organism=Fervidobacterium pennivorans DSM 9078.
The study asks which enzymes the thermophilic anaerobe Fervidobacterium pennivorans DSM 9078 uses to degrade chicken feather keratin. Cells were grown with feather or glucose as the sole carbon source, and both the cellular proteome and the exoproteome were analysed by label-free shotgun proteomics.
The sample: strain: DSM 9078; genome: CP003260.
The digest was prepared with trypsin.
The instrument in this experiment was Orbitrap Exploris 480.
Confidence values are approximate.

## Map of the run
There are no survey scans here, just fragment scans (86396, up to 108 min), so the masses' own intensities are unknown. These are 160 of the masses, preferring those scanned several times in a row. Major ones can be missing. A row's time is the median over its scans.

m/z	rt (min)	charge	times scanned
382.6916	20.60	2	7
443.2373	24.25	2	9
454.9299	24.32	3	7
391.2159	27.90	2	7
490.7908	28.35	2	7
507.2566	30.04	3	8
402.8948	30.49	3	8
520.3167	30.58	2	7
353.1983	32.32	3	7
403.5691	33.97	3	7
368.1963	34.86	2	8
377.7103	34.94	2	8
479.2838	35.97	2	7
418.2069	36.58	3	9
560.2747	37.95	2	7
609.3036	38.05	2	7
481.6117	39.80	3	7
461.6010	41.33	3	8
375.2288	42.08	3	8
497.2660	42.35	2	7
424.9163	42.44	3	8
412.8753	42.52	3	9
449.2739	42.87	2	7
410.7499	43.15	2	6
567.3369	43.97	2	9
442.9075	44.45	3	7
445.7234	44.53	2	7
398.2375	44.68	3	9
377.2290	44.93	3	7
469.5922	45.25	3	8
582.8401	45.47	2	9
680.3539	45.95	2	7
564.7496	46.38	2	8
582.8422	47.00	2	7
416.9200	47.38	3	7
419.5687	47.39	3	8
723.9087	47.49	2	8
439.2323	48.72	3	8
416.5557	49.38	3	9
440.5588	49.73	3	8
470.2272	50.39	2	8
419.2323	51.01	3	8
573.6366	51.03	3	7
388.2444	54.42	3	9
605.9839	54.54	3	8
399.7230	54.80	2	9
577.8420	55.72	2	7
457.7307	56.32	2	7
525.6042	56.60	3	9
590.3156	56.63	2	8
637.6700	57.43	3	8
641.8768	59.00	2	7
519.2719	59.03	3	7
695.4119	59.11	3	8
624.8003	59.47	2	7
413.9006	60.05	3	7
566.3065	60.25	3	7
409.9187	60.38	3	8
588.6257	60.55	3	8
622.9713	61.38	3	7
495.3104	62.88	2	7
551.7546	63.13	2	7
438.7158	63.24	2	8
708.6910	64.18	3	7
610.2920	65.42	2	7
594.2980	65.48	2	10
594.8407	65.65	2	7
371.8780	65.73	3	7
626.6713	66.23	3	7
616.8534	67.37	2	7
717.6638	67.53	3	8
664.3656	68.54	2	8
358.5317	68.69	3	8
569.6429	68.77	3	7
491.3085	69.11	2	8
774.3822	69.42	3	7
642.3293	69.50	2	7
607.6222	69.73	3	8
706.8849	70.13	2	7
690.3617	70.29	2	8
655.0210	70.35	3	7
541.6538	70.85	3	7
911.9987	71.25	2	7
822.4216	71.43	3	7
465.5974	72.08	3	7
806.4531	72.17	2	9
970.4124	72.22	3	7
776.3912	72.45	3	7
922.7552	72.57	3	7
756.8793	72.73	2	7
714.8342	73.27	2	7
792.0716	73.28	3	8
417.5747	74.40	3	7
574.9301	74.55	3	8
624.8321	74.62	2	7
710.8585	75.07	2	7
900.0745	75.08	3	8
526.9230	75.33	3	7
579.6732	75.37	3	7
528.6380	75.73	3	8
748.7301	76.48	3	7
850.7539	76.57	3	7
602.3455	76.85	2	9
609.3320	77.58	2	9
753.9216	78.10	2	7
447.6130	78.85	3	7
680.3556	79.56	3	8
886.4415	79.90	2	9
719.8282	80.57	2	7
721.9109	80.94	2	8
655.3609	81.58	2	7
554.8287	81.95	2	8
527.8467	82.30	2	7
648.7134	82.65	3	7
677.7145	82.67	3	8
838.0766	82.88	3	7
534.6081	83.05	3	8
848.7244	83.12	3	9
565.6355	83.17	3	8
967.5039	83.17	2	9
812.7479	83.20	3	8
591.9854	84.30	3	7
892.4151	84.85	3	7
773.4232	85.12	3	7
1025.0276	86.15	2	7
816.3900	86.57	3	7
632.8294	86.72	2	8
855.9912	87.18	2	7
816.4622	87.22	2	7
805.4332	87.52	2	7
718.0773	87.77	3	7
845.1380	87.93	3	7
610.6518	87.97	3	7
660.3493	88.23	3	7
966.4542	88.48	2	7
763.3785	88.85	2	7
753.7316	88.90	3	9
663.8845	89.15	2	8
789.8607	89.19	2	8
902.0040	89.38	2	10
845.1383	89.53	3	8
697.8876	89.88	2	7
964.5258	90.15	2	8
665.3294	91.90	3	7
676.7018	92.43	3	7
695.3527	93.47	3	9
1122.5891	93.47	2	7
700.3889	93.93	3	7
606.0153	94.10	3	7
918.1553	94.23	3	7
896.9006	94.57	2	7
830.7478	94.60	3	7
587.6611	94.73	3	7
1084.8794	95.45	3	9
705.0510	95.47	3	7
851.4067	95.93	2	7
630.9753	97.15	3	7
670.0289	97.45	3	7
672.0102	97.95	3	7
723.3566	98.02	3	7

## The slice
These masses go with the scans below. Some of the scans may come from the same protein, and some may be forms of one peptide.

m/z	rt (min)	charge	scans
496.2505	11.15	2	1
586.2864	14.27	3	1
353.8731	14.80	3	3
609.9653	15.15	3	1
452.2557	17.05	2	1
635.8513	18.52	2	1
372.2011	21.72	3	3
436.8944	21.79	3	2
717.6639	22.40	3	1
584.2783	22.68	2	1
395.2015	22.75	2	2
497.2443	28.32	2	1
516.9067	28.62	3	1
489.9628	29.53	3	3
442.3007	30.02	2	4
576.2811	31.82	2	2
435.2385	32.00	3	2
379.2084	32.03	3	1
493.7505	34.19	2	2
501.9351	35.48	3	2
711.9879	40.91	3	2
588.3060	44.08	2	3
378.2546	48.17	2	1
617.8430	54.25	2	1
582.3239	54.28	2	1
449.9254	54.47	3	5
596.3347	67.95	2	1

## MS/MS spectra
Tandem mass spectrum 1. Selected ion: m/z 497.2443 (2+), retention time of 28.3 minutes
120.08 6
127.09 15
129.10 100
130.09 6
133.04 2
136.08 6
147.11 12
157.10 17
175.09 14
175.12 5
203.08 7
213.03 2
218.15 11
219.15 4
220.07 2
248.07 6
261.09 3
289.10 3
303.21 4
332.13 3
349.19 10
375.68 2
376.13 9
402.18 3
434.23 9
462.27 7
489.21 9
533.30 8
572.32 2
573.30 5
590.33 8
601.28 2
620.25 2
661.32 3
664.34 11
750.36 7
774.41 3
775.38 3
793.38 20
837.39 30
Fragment ions:
ion	m/z
a2	129.10
y1-NH3	130.09
immonium C(cam)	133.04
y1	147.11
b2	157.10
internal MA-CO	175.09
internal MA	203.08
y2	218.15
internal SC[Carbamidomethyl]-CO	220.07
internal SC[Carbamidomethyl]	248.07
internal C[Carbamidomethyl]Q	289.10
y3	349.19
y6++	375.68
internal SC[Carbamidomethyl]Q	376.13
internal C[Carbamidomethyl]QL	402.18
y4	462.27
internal SC[Carbamidomethyl]QL	489.21
y5-NH3	573.30
y5	590.33
y6	750.36
y7	837.39
Putative IDs:
1. GVSC[Carbamidomethyl]QLMAK (confidence 99%)

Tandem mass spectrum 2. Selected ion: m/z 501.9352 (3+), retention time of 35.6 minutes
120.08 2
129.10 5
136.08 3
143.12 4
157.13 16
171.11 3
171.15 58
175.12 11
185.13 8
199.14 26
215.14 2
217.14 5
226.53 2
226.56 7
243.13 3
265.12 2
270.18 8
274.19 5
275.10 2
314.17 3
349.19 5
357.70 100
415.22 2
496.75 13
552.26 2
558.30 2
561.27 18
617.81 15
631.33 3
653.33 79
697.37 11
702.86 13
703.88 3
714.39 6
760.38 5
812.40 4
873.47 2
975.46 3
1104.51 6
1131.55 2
Fragment ions:
ion	m/z
immonium Y	136.08
internal VA-CO	143.12
internal AI-CO	157.13
internal VA	171.11
a2	171.15
y1	175.12
internal AI	185.13
b2	199.14
internal IE-CO	215.14
internal IE	243.13
b3	270.18
internal AIE	314.17
y6-NH3++	349.19
y6++	357.70
y7++	415.22
y8++	496.75
y9-H2O++	552.26
y9++	561.27
y10++	617.81
y11++	653.33
y6-NH3	697.37
y12++	702.86
y6	714.39
y7-NH3	812.40
y8-NH3	975.46
y9-NH3	1104.51
Putative IDs:
1. VVAIEYDPNRTAR (confidence 99%)

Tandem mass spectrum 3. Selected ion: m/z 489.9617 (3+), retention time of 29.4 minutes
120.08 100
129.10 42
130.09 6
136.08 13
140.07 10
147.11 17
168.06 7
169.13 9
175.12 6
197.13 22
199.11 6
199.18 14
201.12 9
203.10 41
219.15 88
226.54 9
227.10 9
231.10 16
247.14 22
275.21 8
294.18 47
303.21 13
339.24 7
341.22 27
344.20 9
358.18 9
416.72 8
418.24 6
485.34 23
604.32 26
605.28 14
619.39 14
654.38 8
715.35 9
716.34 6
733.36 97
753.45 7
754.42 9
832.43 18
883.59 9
Fragment ions:
ion	m/z
y1-H2O	129.10
y1-NH3	130.09
y1	147.11
a2	203.10
b2	231.10
y2	275.21
y4	485.34
y11++	619.39
y8	883.59
Putative IDs:
1. TEPEKSLVVPLKK (confidence 90%)

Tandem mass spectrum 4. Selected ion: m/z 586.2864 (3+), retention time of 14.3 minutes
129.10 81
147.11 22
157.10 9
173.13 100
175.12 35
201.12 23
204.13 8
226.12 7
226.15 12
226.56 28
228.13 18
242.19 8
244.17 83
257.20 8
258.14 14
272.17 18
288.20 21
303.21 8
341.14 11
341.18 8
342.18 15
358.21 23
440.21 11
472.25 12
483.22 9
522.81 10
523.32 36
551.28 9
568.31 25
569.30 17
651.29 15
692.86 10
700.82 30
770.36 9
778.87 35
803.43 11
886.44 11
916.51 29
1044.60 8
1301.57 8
Fragment ions:
ion	m/z
y1-H2O	129.10
y1	147.11
a2	173.13
b2	201.12
y2	204.13
b3	258.14
y12++	651.29
y13++	700.82
y15-NH3++	770.36
y15++	778.87
y8	886.44
y12	1301.57
Putative IDs:
1. TVGVVGNEDHKNESSGK (confidence 90%)

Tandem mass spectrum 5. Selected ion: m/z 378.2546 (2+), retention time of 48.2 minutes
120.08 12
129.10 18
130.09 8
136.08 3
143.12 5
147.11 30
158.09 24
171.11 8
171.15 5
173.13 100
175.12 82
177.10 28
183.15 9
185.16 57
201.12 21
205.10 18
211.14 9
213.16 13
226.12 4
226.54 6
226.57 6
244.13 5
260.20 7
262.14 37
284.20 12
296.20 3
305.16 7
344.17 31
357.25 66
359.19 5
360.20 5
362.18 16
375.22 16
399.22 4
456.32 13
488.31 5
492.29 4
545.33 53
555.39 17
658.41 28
Fragment ions:
ion	m/z
y1-H2O	129.10
y1-NH3	130.09
y1	147.11
a2	173.13
b2	201.12
y2	260.20
internal VVP	296.20
y3	357.25
y4	456.32
y5	555.39
Putative IDs:
1. SLVVPLK (confidence 99%)

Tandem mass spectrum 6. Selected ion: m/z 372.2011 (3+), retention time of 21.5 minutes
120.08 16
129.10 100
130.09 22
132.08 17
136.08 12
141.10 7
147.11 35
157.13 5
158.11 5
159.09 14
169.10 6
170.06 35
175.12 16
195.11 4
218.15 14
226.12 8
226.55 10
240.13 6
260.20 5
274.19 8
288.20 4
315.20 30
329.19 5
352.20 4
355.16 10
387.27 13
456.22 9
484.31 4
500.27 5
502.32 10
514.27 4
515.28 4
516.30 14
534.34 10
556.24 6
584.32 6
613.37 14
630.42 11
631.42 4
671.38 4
Fragment ions:
ion	m/z
y1-H2O	129.10
y1-NH3	130.09
y1	147.11
y3++	158.11
immonium W	159.09
y2	218.15
y3	315.20
b4-NH3	556.24
Putative IDs:
1. WEKENIPAK (confidence 99%)

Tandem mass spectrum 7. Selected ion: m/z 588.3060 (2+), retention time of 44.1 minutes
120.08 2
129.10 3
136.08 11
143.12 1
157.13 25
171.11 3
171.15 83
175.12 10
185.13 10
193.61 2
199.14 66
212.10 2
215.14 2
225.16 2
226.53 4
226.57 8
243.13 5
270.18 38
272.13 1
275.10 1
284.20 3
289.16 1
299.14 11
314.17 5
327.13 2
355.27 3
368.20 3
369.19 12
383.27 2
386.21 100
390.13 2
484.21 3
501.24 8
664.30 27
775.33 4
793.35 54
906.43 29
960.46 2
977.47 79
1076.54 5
Against scan 2, the neutral mass is about 328.19 Da lighter. Recurring here: scan 2's b2, b3 and y1. Moved by the same mass: that scan's y6 to 386.21 (y3 here).
Fragment ions:
ion	m/z
immonium Y	136.08
internal VA-CO	143.12
internal AI-CO	157.13
internal VA	171.11
a2	171.15
y1	175.12
internal AI	185.13
b2	199.14
internal PN	212.10
internal IE-CO	215.14
internal IE	243.13
b3	270.18
y2-NH3	272.13
internal VAI	284.20
y2	289.16
internal AIE	314.17
a4	355.27
y3-H2O	368.20
y3-NH3	369.19
b4	383.27
y3	386.21
y4-NH3	484.21
y4	501.24
y5	664.30
y6-H2O	775.33
y6	793.35
y7	906.43
y8	977.47
y9	1076.54
Putative IDs:
1. VVAIEYDPNR (confidence 99%)

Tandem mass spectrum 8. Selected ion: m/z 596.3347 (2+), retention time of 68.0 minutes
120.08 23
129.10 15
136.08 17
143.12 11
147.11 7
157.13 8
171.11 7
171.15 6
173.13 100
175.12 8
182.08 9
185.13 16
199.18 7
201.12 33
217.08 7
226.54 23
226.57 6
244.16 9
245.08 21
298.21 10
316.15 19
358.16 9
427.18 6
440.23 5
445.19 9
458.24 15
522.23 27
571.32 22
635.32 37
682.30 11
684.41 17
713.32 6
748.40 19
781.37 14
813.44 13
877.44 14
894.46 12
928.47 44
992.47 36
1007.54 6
Fragment ions:
ion	m/z
y1-H2O	129.10
immonium Y	136.08
y1	147.11
a2	157.13
b2	185.13
b3	298.21
y3-NH3	316.15
y6	682.30
y7	781.37
y8	894.46
y9	1007.54
Putative IDs:
1. IALLVYADGEK (confidence 99%)
Likely interfering peptide: SLDELIEM[Oxidation]AR (2+), giving y1 175.12, b2 201.12, y4 522.23, y5 635.32, y6 748.40, y7 877.44, y8 992.47

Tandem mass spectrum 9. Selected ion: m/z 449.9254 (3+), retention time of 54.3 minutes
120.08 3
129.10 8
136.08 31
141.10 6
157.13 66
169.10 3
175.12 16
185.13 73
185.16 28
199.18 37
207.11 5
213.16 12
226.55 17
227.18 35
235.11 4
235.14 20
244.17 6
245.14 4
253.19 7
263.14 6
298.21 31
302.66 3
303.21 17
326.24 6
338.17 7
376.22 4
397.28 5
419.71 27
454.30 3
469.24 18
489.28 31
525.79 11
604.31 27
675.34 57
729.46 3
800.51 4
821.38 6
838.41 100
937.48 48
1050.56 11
Compared with scan 8, this peptide measures about 156.10 Da heavier. The peaks in common include that scan's b2 and b3. Moved by the same mass: scan 8's y1 to 303.21 (y2 here), y6 to 838.41 (y7 here), y7 to 937.48 (y8 here), y8 to 1050.56 (y9 here).
Fragment ions:
ion	m/z
immonium Y	136.08
a2	157.13
y1	175.12
b2	185.13
internal LV-CO	185.16
internal LL-CO	199.18
internal YA-CO	207.11
internal LV	213.16
internal LL	227.18
internal YA	235.11
internal VY-CO	235.14
y4++	245.14
internal VY	263.14
b3	298.21
y5++	302.66
y2	303.21
internal LLV	326.24
y6++	338.17
internal LVY	376.22
internal ALLV	397.28
y7++	419.71
y8++	469.24
y4	489.28
y9++	525.79
y5	604.31
y6	675.34
y7-NH3	821.38
y7	838.41
y8	937.48
y9	1050.56
Putative IDs:
1. IALLVYADGEKR (confidence 99%)

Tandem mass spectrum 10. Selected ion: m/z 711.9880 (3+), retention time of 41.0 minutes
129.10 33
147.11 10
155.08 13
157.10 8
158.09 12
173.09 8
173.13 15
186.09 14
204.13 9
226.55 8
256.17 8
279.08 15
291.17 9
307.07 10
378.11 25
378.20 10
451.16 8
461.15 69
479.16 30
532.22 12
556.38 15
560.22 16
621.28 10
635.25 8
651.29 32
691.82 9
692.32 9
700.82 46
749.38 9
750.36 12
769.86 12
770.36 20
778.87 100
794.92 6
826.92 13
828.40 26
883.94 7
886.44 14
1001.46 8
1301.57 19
Relative to scan 4, this peptide measures about 377.10 Da heavier. Recurring here: scan 4's y1, y2, y8, y12, y12++, y13++ and y15++. Moved by the same mass: that scan's b3 to 635.25 (b6 here).
Fragment ions:
ion	m/z
y1-H2O	129.10
y1	147.11
internal AT-H2O	155.08
internal VG	157.10
internal AT	173.09
y2	204.13
internal VGV	256.17
a2	279.08
y3	291.17
b2	307.07
b3	378.11
y4	378.20
a4	451.16
b4-H2O	461.15
b4	479.16
b5-H2O	560.22
y6	621.28
b6	635.25
y12++	651.29
y13-H2O++	691.82
y13-NH3++	692.32
y13++	700.82
y7	749.38
y14++	750.36
y15-H2O++	769.86
y15-NH3++	770.36
y15++	778.87
y16++	828.40
y8	886.44
y9	1001.46
y12	1301.57
Putative IDs:
1. C[Pyro-carbamidomethyl]YATVGVVGNEDHKNESSGK (confidence 75%)

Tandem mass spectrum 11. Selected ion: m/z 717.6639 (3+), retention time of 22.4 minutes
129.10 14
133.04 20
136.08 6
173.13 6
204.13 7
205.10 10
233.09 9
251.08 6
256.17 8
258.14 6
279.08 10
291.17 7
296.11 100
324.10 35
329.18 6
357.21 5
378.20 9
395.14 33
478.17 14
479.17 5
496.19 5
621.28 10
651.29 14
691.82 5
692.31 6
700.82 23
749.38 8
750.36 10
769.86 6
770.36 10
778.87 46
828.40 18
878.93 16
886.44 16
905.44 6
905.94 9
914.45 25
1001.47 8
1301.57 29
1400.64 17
Compared with scan 4, the neutral mass is about 394.13 Da heavier. Recurring here: that scan's y2, y8, y12, y12++, y13++ and y15++.
Fragment ions:
ion	m/z
y1-H2O	129.10
a1	133.04
immonium Y	136.08
y2	204.13
internal VGV	256.17
internal TVG	258.14
y3	291.17
a2	296.11
b2	324.10
internal TVGV	357.21
y4	378.20
b3	395.14
b4-H2O	478.17
b4	496.19
y6	621.28
y12++	651.29
y13-H2O++	691.82
y13-NH3++	692.31
y13++	700.82
y7	749.38
y14++	750.36
y15-H2O++	769.86
y15-NH3++	770.36
y15++	778.87
y16++	828.40
y17++	878.93
y8	886.44
y18-H2O++	905.44
y18-NH3++	905.94
y18++	914.45
y9	1001.47
y12	1301.57
y13	1400.64
Putative IDs:
1. C[Carbamidomethyl]YATVGVVGNEDHKNESSGK (confidence 99%)

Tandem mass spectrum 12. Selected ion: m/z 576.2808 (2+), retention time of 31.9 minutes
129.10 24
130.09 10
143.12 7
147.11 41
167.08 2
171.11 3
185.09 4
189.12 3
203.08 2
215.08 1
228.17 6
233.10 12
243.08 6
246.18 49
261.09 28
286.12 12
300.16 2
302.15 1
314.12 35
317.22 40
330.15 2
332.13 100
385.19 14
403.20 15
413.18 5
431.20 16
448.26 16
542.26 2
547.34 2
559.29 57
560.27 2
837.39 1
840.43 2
Fragment ions:
ion	m/z
y1-H2O	129.10
y1-NH3	130.09
y1	147.11
y7	837.39
Putative IDs:
1. SAGVSC[Carbamidomethyl]QLMAK (confidence 60%)

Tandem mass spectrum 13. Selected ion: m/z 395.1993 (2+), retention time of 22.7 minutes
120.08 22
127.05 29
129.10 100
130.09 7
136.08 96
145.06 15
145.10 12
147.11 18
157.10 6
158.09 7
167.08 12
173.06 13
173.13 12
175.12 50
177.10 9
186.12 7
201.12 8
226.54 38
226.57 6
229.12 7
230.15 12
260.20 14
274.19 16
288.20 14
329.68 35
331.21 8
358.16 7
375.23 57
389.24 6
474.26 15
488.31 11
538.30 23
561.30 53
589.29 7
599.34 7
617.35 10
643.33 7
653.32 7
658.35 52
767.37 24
Fragment ions:
ion	m/z
y1-NH3	158.09
y1	175.12
y4-NH3++	229.12
y2	288.20
y6++	329.68
y4	474.26
y5	561.30
y6	658.35
Putative IDs:
1. MPSGELR (confidence 98%)
Likely interfering peptide: ATKINDYTVR (3+), giving y2 274.19, y3 375.23, y4 538.30, y5 653.32, y6 767.37

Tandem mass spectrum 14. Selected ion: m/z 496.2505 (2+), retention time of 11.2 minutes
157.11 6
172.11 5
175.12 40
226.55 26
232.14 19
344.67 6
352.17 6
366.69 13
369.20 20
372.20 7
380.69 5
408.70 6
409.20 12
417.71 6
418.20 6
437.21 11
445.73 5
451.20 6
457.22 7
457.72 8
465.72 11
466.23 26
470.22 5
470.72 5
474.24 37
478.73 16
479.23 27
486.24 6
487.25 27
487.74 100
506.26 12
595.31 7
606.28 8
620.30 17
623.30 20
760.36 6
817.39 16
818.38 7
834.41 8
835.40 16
Fragment ions:
ion	m/z
y1-H2O	157.11
y1	175.12
y2	232.14
y3-NH3	352.17
y3	369.20
b4	372.20
b7++	380.69
y7-NH3++	408.70
b8++	409.20
y8-NH3++	437.21
y8++	445.73
b5	486.24
precursor-H2O++	487.25
precursor-NH3++	487.74
y4	506.26
a6	595.31
b6-NH3	606.28
y5	620.30
b6	623.30
b7	760.36
b8	817.39
Putative IDs:
1. TGGRNHHGR (confidence 99%)

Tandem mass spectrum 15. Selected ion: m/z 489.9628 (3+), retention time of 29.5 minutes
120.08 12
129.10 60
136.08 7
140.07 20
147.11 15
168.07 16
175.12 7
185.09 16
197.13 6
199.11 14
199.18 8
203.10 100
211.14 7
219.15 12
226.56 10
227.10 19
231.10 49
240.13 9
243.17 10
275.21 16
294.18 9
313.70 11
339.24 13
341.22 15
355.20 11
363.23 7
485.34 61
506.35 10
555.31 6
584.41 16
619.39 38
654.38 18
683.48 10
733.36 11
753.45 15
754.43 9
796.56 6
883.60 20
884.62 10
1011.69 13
Same precursor as scan 3 and at about the same time. Recurring here: that scan's b2, y1, y2, y4, y8 and y11++.
Fragment ions:
ion	m/z
y1-H2O	129.10
y1	147.11
internal VP	197.13
internal EP-CO	199.11
a2	203.10
internal PL	211.14
internal EP	227.10
b2	231.10
y4++	243.17
y2	275.21
internal PLK	339.24
internal PEK	355.20
y4	485.34
y9++	506.35
internal PEKSL	555.31
y5	584.41
y11++	619.39
internal PEKSLV	654.38
y6	683.48
y7	796.56
y8	883.60
y9	1011.69
Putative IDs:
1. TEPEKSLVVPLKK (confidence 99%)

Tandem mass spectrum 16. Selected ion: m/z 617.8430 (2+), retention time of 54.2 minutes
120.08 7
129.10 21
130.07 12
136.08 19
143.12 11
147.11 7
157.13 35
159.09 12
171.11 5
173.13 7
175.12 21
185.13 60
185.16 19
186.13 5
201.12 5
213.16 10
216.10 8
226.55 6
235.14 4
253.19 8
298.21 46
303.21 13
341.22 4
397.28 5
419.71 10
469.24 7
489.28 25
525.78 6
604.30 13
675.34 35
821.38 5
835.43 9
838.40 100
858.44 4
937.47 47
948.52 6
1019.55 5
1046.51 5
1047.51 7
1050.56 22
Against scan 9, this peptide measures about 113.08 Da lighter. The peaks in common include that scan's y5, y6, y7, y7++, y8, y8++, y9 and y9++. Shifted by that mass: that scan's b3 to 185.13 (b2 here).
Fragment ions:
ion	m/z
immonium Y	136.08
a2	157.13
y1	175.12
b2	185.13
internal LV-CO	185.16
internal LV	213.16
b3	298.21
y2	303.21
b4	397.28
y7++	419.71
y8++	469.24
y4	489.28
y9++	525.78
y5	604.30
y6	675.34
y7-NH3	821.38
y7	838.40
y8	937.47
y9	1050.56
Putative IDs:
1. ALLVYADGEKR (confidence 99%)

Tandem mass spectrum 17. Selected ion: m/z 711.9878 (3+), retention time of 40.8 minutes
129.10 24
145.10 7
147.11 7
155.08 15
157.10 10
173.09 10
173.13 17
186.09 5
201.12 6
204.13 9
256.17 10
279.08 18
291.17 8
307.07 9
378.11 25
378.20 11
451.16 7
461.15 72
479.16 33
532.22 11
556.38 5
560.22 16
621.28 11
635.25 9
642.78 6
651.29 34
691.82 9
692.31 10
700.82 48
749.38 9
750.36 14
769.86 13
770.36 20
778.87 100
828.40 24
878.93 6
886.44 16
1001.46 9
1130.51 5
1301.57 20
Compared with scan 11, this peptide measures about 17.03 Da lighter. Shared peaks include scan 11's y9, y12, y12++, y13++, y14++, y15++, y16++ and y17++. Moved by the same mass: scan 11's b2 to 307.07, b3 to 378.11, b4 to 479.16.
Fragment ions:
ion	m/z
y1-H2O	129.10
internal AT-CO	145.10
y1	147.11
internal AT-H2O	155.08
internal VG	157.10
internal AT	173.09
internal TV-CO	173.13
internal TV	201.12
y2	204.13
internal VGV	256.17
a2	279.08
y3	291.17
b2	307.07
b3	378.11
y4	378.20
a4	451.16
b4-H2O	461.15
b4	479.16
b5-H2O	560.22
y6	621.28
b6	635.25
y12-NH3++	642.78
y12++	651.29
y13-H2O++	691.82
y13-NH3++	692.31
y13++	700.82
y7	749.38
y14++	750.36
y15-H2O++	769.86
y15-NH3++	770.36
y15++	778.87
y16++	828.40
y17++	878.93
y8	886.44
y9	1001.46
y10	1130.51
y12	1301.57
Putative IDs:
1. C[Pyro-carbamidomethyl]YATVGVVGNEDHKNESSGK (confidence 75%)

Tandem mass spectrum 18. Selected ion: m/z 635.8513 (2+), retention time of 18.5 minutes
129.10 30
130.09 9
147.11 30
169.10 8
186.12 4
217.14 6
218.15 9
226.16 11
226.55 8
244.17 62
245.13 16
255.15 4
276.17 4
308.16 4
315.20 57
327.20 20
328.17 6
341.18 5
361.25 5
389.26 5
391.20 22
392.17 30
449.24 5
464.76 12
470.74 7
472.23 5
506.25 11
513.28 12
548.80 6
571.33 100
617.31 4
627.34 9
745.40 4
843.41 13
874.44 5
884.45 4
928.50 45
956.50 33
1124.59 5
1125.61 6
Against scan 6, the neutral mass is about 156.11 Da heavier. Recurring here: scan 6's y1, y2 and y3.
Fragment ions:
ion	m/z
y1-H2O	129.10
y1-NH3	130.09
y1	147.11
y2	218.15
y3	315.20
y8++	464.76
b3	472.23
y9-H2O++	548.80
precursor-NH3++	627.34
b6	843.41
a7	928.50
b7	956.50
b9	1124.59
Putative IDs:
1. RWEKENIPAK (confidence 99%)

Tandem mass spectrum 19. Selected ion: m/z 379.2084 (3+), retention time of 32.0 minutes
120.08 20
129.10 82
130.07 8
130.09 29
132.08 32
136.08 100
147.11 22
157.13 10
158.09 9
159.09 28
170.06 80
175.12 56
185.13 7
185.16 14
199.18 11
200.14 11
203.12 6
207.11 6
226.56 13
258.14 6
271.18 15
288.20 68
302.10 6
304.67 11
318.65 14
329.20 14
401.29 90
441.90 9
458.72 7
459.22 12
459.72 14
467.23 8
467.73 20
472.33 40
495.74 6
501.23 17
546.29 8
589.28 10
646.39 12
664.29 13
Fragment ions:
ion	m/z
immonium Y	136.08
internal AL-CO	157.13
y1-NH3	158.09
y1	175.12
internal AL	185.13
b2	200.14
internal KE	258.14
y2-NH3	271.18
y2	288.20
internal EGD	302.10
y3	401.29
y4	472.33
b5	501.23
b6	664.29
Putative IDs:
1. AKEGDYALLR (confidence 99%)

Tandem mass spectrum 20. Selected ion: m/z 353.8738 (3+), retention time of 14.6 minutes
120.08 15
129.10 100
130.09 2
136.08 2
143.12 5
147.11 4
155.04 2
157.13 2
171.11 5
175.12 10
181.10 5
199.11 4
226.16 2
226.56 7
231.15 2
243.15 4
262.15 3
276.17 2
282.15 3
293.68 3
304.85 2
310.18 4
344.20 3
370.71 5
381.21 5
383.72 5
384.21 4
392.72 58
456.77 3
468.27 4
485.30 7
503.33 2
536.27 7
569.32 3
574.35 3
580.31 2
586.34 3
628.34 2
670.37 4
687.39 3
Fragment ions:
ion	m/z
immonium F	120.08
internal PT-CO	171.11
y1	175.12
internal PT-H2O	181.10
internal PT	199.11
internal KP	226.16
y4++	243.15
y7+++	262.15
b2	276.17
y5++	293.68
y8+++	304.85
y6++	344.20
y7-H2O++	383.72
y7-NH3++	384.21
y7++	392.72
y8++	456.77
y4-NH3	468.27
y4	485.30
y5-NH3	569.32
y5	586.34
y6-NH3	670.37
y6	687.39
Putative IDs:
1. FKPTTPGRR (confidence 99%)

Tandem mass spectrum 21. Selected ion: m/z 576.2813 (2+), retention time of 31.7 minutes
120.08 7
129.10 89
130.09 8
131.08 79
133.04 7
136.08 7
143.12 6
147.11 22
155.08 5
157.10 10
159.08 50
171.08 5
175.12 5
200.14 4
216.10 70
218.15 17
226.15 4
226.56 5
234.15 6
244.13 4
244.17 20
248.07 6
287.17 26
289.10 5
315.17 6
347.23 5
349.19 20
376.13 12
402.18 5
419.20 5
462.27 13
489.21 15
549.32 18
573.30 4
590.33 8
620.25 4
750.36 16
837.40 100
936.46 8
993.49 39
Compared with scan 1, this peptide measures about 158.07 Da heavier. Shared peaks include that scan's y1, y2, y3, y4, y5, y6 and y7. Moved by the same mass: scan 1's b2 to 315.17 (b4 here).
Fragment ions:
ion	m/z
y1-H2O	129.10
y1-NH3	130.09
a2	131.08
immonium C(cam)	133.04
y1	147.11
internal GV	157.10
b2	159.08
y2-H2O	200.14
b3	216.10
y2	218.15
internal GVS	244.13
internal SC[Carbamidomethyl]	248.07
a4	287.17
internal C[Carbamidomethyl]Q	289.10
b4	315.17
y3	349.19
internal SC[Carbamidomethyl]Q	376.13
internal C[Carbamidomethyl]QL	402.18
y7++	419.20
y4	462.27
internal SC[Carbamidomethyl]QL	489.21
y5-NH3	573.30
y5	590.33
y6	750.36
y7	837.40
y8	936.46
y9	993.49
Putative IDs:
1. SAGVSC[Carbamidomethyl]QLMAK (confidence 99%)

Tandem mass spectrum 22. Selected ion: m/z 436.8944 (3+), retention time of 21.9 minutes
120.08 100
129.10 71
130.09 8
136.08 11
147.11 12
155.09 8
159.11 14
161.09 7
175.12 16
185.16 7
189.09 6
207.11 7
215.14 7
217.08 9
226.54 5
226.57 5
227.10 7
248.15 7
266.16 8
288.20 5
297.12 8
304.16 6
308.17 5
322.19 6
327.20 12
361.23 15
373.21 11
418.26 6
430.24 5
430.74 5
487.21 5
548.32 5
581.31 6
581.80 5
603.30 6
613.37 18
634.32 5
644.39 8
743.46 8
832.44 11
Fragment ions:
ion	m/z
immonium F	120.08
y1-H2O	129.10
y1-NH3	130.09
y1	147.11
a2	207.11
y3	373.21
y10++	581.31
y5	603.30
y7	832.44
Putative IDs:
1. FSEITKTEPEK (confidence 80%)

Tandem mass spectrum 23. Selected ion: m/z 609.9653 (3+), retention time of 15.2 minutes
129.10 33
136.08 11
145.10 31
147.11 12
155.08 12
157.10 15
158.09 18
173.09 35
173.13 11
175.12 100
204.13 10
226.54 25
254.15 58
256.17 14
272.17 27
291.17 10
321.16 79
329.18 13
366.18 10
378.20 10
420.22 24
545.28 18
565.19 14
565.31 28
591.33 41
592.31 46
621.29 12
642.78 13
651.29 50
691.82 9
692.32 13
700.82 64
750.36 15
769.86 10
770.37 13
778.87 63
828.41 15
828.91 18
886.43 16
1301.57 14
Relative to scan 4, the neutral mass is about 71.04 Da heavier. The peaks in common include that scan's y1, y2, y8, y12, y12++, y13++ and y15++. Shifted by that mass: scan 4's b3 to 329.18 (b4 here).
Fragment ions:
ion	m/z
y1-H2O	129.10
a2	145.10
y1	147.11
b2-H2O	155.08
internal VG	157.10
b2	173.09
y2	204.13
b3-H2O	254.15
internal VGV	256.17
y3	291.17
b4	329.18
y4	378.20
y6	621.29
y12-NH3++	642.78
y12++	651.29
y13-H2O++	691.82
y13-NH3++	692.32
y13++	700.82
y14++	750.36
y15-H2O++	769.86
y15-H2O++ 13C	770.37
y15++	778.87
y16++	828.41
y16++ 13C	828.91
y8	886.43
y12	1301.57
Putative IDs:
1. ATVGVVGNEDHKNESSGK (confidence 99%)

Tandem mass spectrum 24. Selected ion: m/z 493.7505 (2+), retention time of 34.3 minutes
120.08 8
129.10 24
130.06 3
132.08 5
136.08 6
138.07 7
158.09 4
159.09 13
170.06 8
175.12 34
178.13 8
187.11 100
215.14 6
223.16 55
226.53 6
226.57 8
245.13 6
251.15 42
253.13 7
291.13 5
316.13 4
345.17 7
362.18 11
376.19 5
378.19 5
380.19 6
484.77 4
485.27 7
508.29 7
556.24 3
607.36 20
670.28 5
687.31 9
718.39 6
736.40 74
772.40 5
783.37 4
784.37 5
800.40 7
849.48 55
Fragment ions:
ion	m/z
immonium W	159.09
y2	187.11
b2	316.13
internal KENI	485.27
b4-NH3	556.24
b5-NH3	670.28
b5	687.31
a6	772.40
b6-NH3	783.37
b6	800.40
Putative IDs:
1. WEKENIPA (confidence 40%)

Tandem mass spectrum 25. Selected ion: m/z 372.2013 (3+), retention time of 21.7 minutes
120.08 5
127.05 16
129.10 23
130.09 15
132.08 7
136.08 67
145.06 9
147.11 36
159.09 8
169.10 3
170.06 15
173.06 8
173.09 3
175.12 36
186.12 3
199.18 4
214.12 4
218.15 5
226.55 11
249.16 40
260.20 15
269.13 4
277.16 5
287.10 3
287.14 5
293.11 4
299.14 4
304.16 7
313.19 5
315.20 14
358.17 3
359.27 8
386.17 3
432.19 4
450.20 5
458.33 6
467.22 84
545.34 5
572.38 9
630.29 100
Same precursor as scan 6 and at about the same time. Recurring here: scan 6's y1, y2 and y3.
Fragment ions:
ion	m/z
y1-H2O	129.10
y1-NH3	130.09
y1	147.11
immonium W	159.09
y2	218.15
b4++	287.14
y3	315.20
Putative IDs:
1. WEKENIPAK (confidence 90%)

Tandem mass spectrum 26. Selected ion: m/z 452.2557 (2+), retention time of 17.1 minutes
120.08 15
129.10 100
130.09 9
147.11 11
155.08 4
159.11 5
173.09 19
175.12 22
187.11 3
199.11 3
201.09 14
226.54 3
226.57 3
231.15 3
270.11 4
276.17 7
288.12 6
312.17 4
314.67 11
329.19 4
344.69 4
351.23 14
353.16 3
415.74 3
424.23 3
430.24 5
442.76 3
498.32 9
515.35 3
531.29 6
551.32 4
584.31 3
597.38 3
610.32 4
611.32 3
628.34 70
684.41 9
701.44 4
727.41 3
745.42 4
Compared with scan 20, this peptide measures about 156.10 Da lighter. Shared peaks include that scan's b2 and y1. Moved by the same mass, divided by the ion's charge: scan 20's y4 to 329.19 (y3 here), y5 to 430.24 (y4 here), y6 to 531.29 (y5 here), y7++ to 314.67 (y6++ here).
Fragment ions:
ion	m/z
immonium F	120.08
y1	175.12
b2	276.17
y3-NH3	312.17
y6++	314.67
y3	329.19
y4	430.24
y5	531.29
y6-NH3	611.32
y6	628.34
Putative IDs:
1. FKPTTPGR (confidence 90%)

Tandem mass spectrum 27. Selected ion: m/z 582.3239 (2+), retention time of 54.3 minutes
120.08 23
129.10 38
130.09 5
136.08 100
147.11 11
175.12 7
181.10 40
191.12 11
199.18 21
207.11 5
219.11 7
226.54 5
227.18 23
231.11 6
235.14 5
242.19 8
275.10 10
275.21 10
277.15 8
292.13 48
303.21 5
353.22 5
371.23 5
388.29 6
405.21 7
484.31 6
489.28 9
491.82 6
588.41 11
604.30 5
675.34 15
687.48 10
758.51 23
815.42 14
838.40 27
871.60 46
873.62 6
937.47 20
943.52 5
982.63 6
Relative to scan 16, the neutral mass is about 71.04 Da lighter. The peaks in common include scan 16's y1, y2, y4, y5, y6, y7 and y8. Moved by the same mass: scan 16's b3 to 227.18 (b2 here).
Fragment ions:
ion	m/z
immonium Y	136.08
y1	175.12
a2	199.18
b2	227.18
y2	303.21
y4	489.28
y5	604.30
y6	675.34
y7	838.40
y8	937.47
Putative IDs:
1. LLVYADGEKR (confidence 99%)

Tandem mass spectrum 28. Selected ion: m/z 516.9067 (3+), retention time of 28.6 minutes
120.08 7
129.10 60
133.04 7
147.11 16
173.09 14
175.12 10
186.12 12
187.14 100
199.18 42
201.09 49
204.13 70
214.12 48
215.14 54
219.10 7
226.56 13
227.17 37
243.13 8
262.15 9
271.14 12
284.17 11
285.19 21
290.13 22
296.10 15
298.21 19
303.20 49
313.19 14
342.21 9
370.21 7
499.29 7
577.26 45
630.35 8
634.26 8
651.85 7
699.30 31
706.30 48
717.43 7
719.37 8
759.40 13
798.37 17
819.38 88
Against scan 11, this peptide measures about 602.27 Da lighter. Moved by the same mass: scan 11's y8 to 284.17 (y2 here), y12 to 699.30 (y6 here), y13 to 798.37 (y7 here).
Fragment ions:
ion	m/z
y1-H2O	129.10
a1	133.04
y1	147.11
y2	284.17
a2	296.10
b5-H2O	577.26
b6-H2O	634.26
y6	699.30
y7	798.37
Putative IDs:
1. C[Carbamidomethyl]YATVGVVGNEDHK (confidence 90%)

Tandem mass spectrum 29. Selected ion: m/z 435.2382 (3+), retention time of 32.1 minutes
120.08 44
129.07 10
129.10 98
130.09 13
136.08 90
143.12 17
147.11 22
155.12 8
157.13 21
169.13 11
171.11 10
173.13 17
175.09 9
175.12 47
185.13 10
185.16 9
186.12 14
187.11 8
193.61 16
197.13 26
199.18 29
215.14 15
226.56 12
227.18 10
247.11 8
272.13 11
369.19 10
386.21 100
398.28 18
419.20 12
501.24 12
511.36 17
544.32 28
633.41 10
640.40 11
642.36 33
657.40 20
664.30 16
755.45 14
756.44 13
Relative to scan 7, the neutral mass is about 128.10 Da heavier. Shared peaks include scan 7's y1, y3, y4 and y5. Moved by the same mass: that scan's b3 to 398.28 (b4 here), b4 to 511.36 (b5 here).
Fragment ions:
ion	m/z
immonium Y	136.08
b3-H2O++	155.12
y1	175.12
y3++	193.61
y2-NH3	272.13
y3-NH3	369.19
y3	386.21
b4	398.28
y4	501.24
b5	511.36
b6	640.40
y5	664.30
Putative IDs:
1. KVVAIEYDPNR (confidence 99%)

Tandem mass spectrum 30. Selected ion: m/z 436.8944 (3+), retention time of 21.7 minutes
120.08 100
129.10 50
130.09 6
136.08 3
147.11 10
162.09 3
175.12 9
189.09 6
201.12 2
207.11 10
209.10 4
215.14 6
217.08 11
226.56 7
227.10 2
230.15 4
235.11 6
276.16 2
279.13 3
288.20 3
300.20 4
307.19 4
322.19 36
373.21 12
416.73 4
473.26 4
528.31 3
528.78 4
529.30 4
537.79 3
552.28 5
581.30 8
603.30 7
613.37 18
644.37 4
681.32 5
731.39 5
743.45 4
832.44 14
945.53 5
Fragment ions:
ion	m/z
immonium F	120.08
y1-H2O	129.10
y1-NH3	130.09
y1	147.11
a2	207.11
internal IT	215.14
internal EP	227.10
internal TK	230.15
b2	235.11
y3	373.21
y7++	416.73
y8++	473.26
y9-H2O++	528.78
y9++	537.79
y10++	581.30
y5	603.30
y6	731.39
y7	832.44
y8	945.53
Putative IDs:
1. FSEITKTEPEK (confidence 99%)

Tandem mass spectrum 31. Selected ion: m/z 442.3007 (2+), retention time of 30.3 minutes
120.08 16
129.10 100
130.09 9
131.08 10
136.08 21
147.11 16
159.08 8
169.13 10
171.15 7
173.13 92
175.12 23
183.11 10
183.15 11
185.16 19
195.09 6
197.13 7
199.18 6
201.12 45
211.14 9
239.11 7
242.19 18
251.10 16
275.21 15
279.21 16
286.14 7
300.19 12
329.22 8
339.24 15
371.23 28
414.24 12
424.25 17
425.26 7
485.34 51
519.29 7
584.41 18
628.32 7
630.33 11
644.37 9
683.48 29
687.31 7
Relative to scan 5, the neutral mass is about 128.09 Da heavier. Shared peaks include scan 5's b2 and y1. Moved by the same mass: scan 5's y3 to 485.34 (y4 here), y4 to 584.41 (y5 here), y5 to 683.48 (y6 here).
Fragment ions:
ion	m/z
y1-H2O	129.10
y1-NH3	130.09
y1	147.11
internal VP-CO	169.13
a2	173.13
b2-H2O	183.11
internal PL-CO	183.15
internal VP	197.13
b2	201.12
internal PL	211.14
internal LK	242.19
y2	275.21
b3	300.19
internal PLK	339.24
y4	485.34
y5	584.41
y6	683.48
Putative IDs:
1. SLVVPLKK (confidence 85%)

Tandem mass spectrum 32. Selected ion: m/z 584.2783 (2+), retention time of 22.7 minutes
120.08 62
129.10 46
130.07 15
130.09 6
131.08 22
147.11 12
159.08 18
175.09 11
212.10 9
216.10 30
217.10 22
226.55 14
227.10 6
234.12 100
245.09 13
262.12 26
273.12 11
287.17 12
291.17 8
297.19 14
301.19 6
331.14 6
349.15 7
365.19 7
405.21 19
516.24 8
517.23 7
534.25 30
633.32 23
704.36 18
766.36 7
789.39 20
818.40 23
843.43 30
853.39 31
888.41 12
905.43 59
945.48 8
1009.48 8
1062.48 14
Against scan 21, this peptide measures about 15.99 Da heavier. Shared peaks include that scan's b2, b3 and y1. Shifted by that mass: scan 21's y3 to 365.19, y6 to 766.36, y7 to 853.39, y9 to 1009.48.
Fragment ions:
ion	m/z
y1-H2O	129.10
y1-NH3	130.09
a2	131.08
y1	147.11
b2	159.08
b3	216.10
y3-CH4SO	301.19
y3	365.19
y6	766.36
y7-CH4SO	789.39
y7	853.39
y9-CH4SO	945.48
y9	1009.48
Putative IDs:
1. SAGVSC[Carbamidomethyl]QLM[Oxidation]AK (confidence 99%)

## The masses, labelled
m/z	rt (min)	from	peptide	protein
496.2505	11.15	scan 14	TGGRNHHGR	rplB
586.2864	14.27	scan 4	TVGVVGNEDHKNESSGK	rplB
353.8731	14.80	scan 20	FKPTTPGRR	rplB
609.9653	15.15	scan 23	ATVGVVGNEDHKNESSGK	rplB
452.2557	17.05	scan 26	FKPTTPGR	rplB
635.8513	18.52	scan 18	RWEKENIPAK	rplB
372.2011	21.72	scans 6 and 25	WEKENIPAK	rplB
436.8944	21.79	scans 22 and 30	FSEITKTEPEK	rplB
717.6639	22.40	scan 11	C[Carbamidomethyl]YATVGVVGNEDHKNESSGK	rplB
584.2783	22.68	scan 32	SAGVSC[Carbamidomethyl]QLM[Oxidation]AK	rplB
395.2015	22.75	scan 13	MPSGELR	rplB
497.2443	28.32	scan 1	GVSC[Carbamidomethyl]QLMAK	rplB
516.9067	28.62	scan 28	C[Carbamidomethyl]YATVGVVGNEDHK	rplB
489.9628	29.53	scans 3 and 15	TEPEKSLVVPLKK	rplB
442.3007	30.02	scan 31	SLVVPLKK	rplB
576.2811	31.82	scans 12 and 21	SAGVSC[Carbamidomethyl]QLMAK	rplB
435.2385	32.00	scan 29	KVVAIEYDPNR	rplB
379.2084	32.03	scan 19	AKEGDYALLR	rplB
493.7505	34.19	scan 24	WEKENIPA (only a guess)	rplB, if the peptide is right
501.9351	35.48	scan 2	VVAIEYDPNRTAR	rplB
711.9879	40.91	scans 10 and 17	C[Pyro-carbamidomethyl]YATVGVVGNEDHKNESSGK (uncertain)	rplB, if the peptide is right
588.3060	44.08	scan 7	VVAIEYDPNR	rplB
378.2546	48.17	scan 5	SLVVPLK	rplB
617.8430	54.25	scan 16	ALLVYADGEKR	rplB
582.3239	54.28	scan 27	LLVYADGEKR	rplB
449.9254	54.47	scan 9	IALLVYADGEKR	rplB
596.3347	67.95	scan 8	IALLVYADGEK	rplB

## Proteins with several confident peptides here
- Scans 1, 2, 3, 4, 5, 6, 7, 8, 9, 11, 13, 14, 15, 16, 18, 19, 20, 21, 23, 25, 26, 27, 28, 29, 30, 31 and 32: 24 peptides of Large ribosomal subunit protein uL2 (rplB, H9UD94). These scans cover residues 6-14, 21-48, 69-103, 158-183 and 189-208 of its 275 residues. Scans 10, 12, 17, 22 and 24 may belong here too.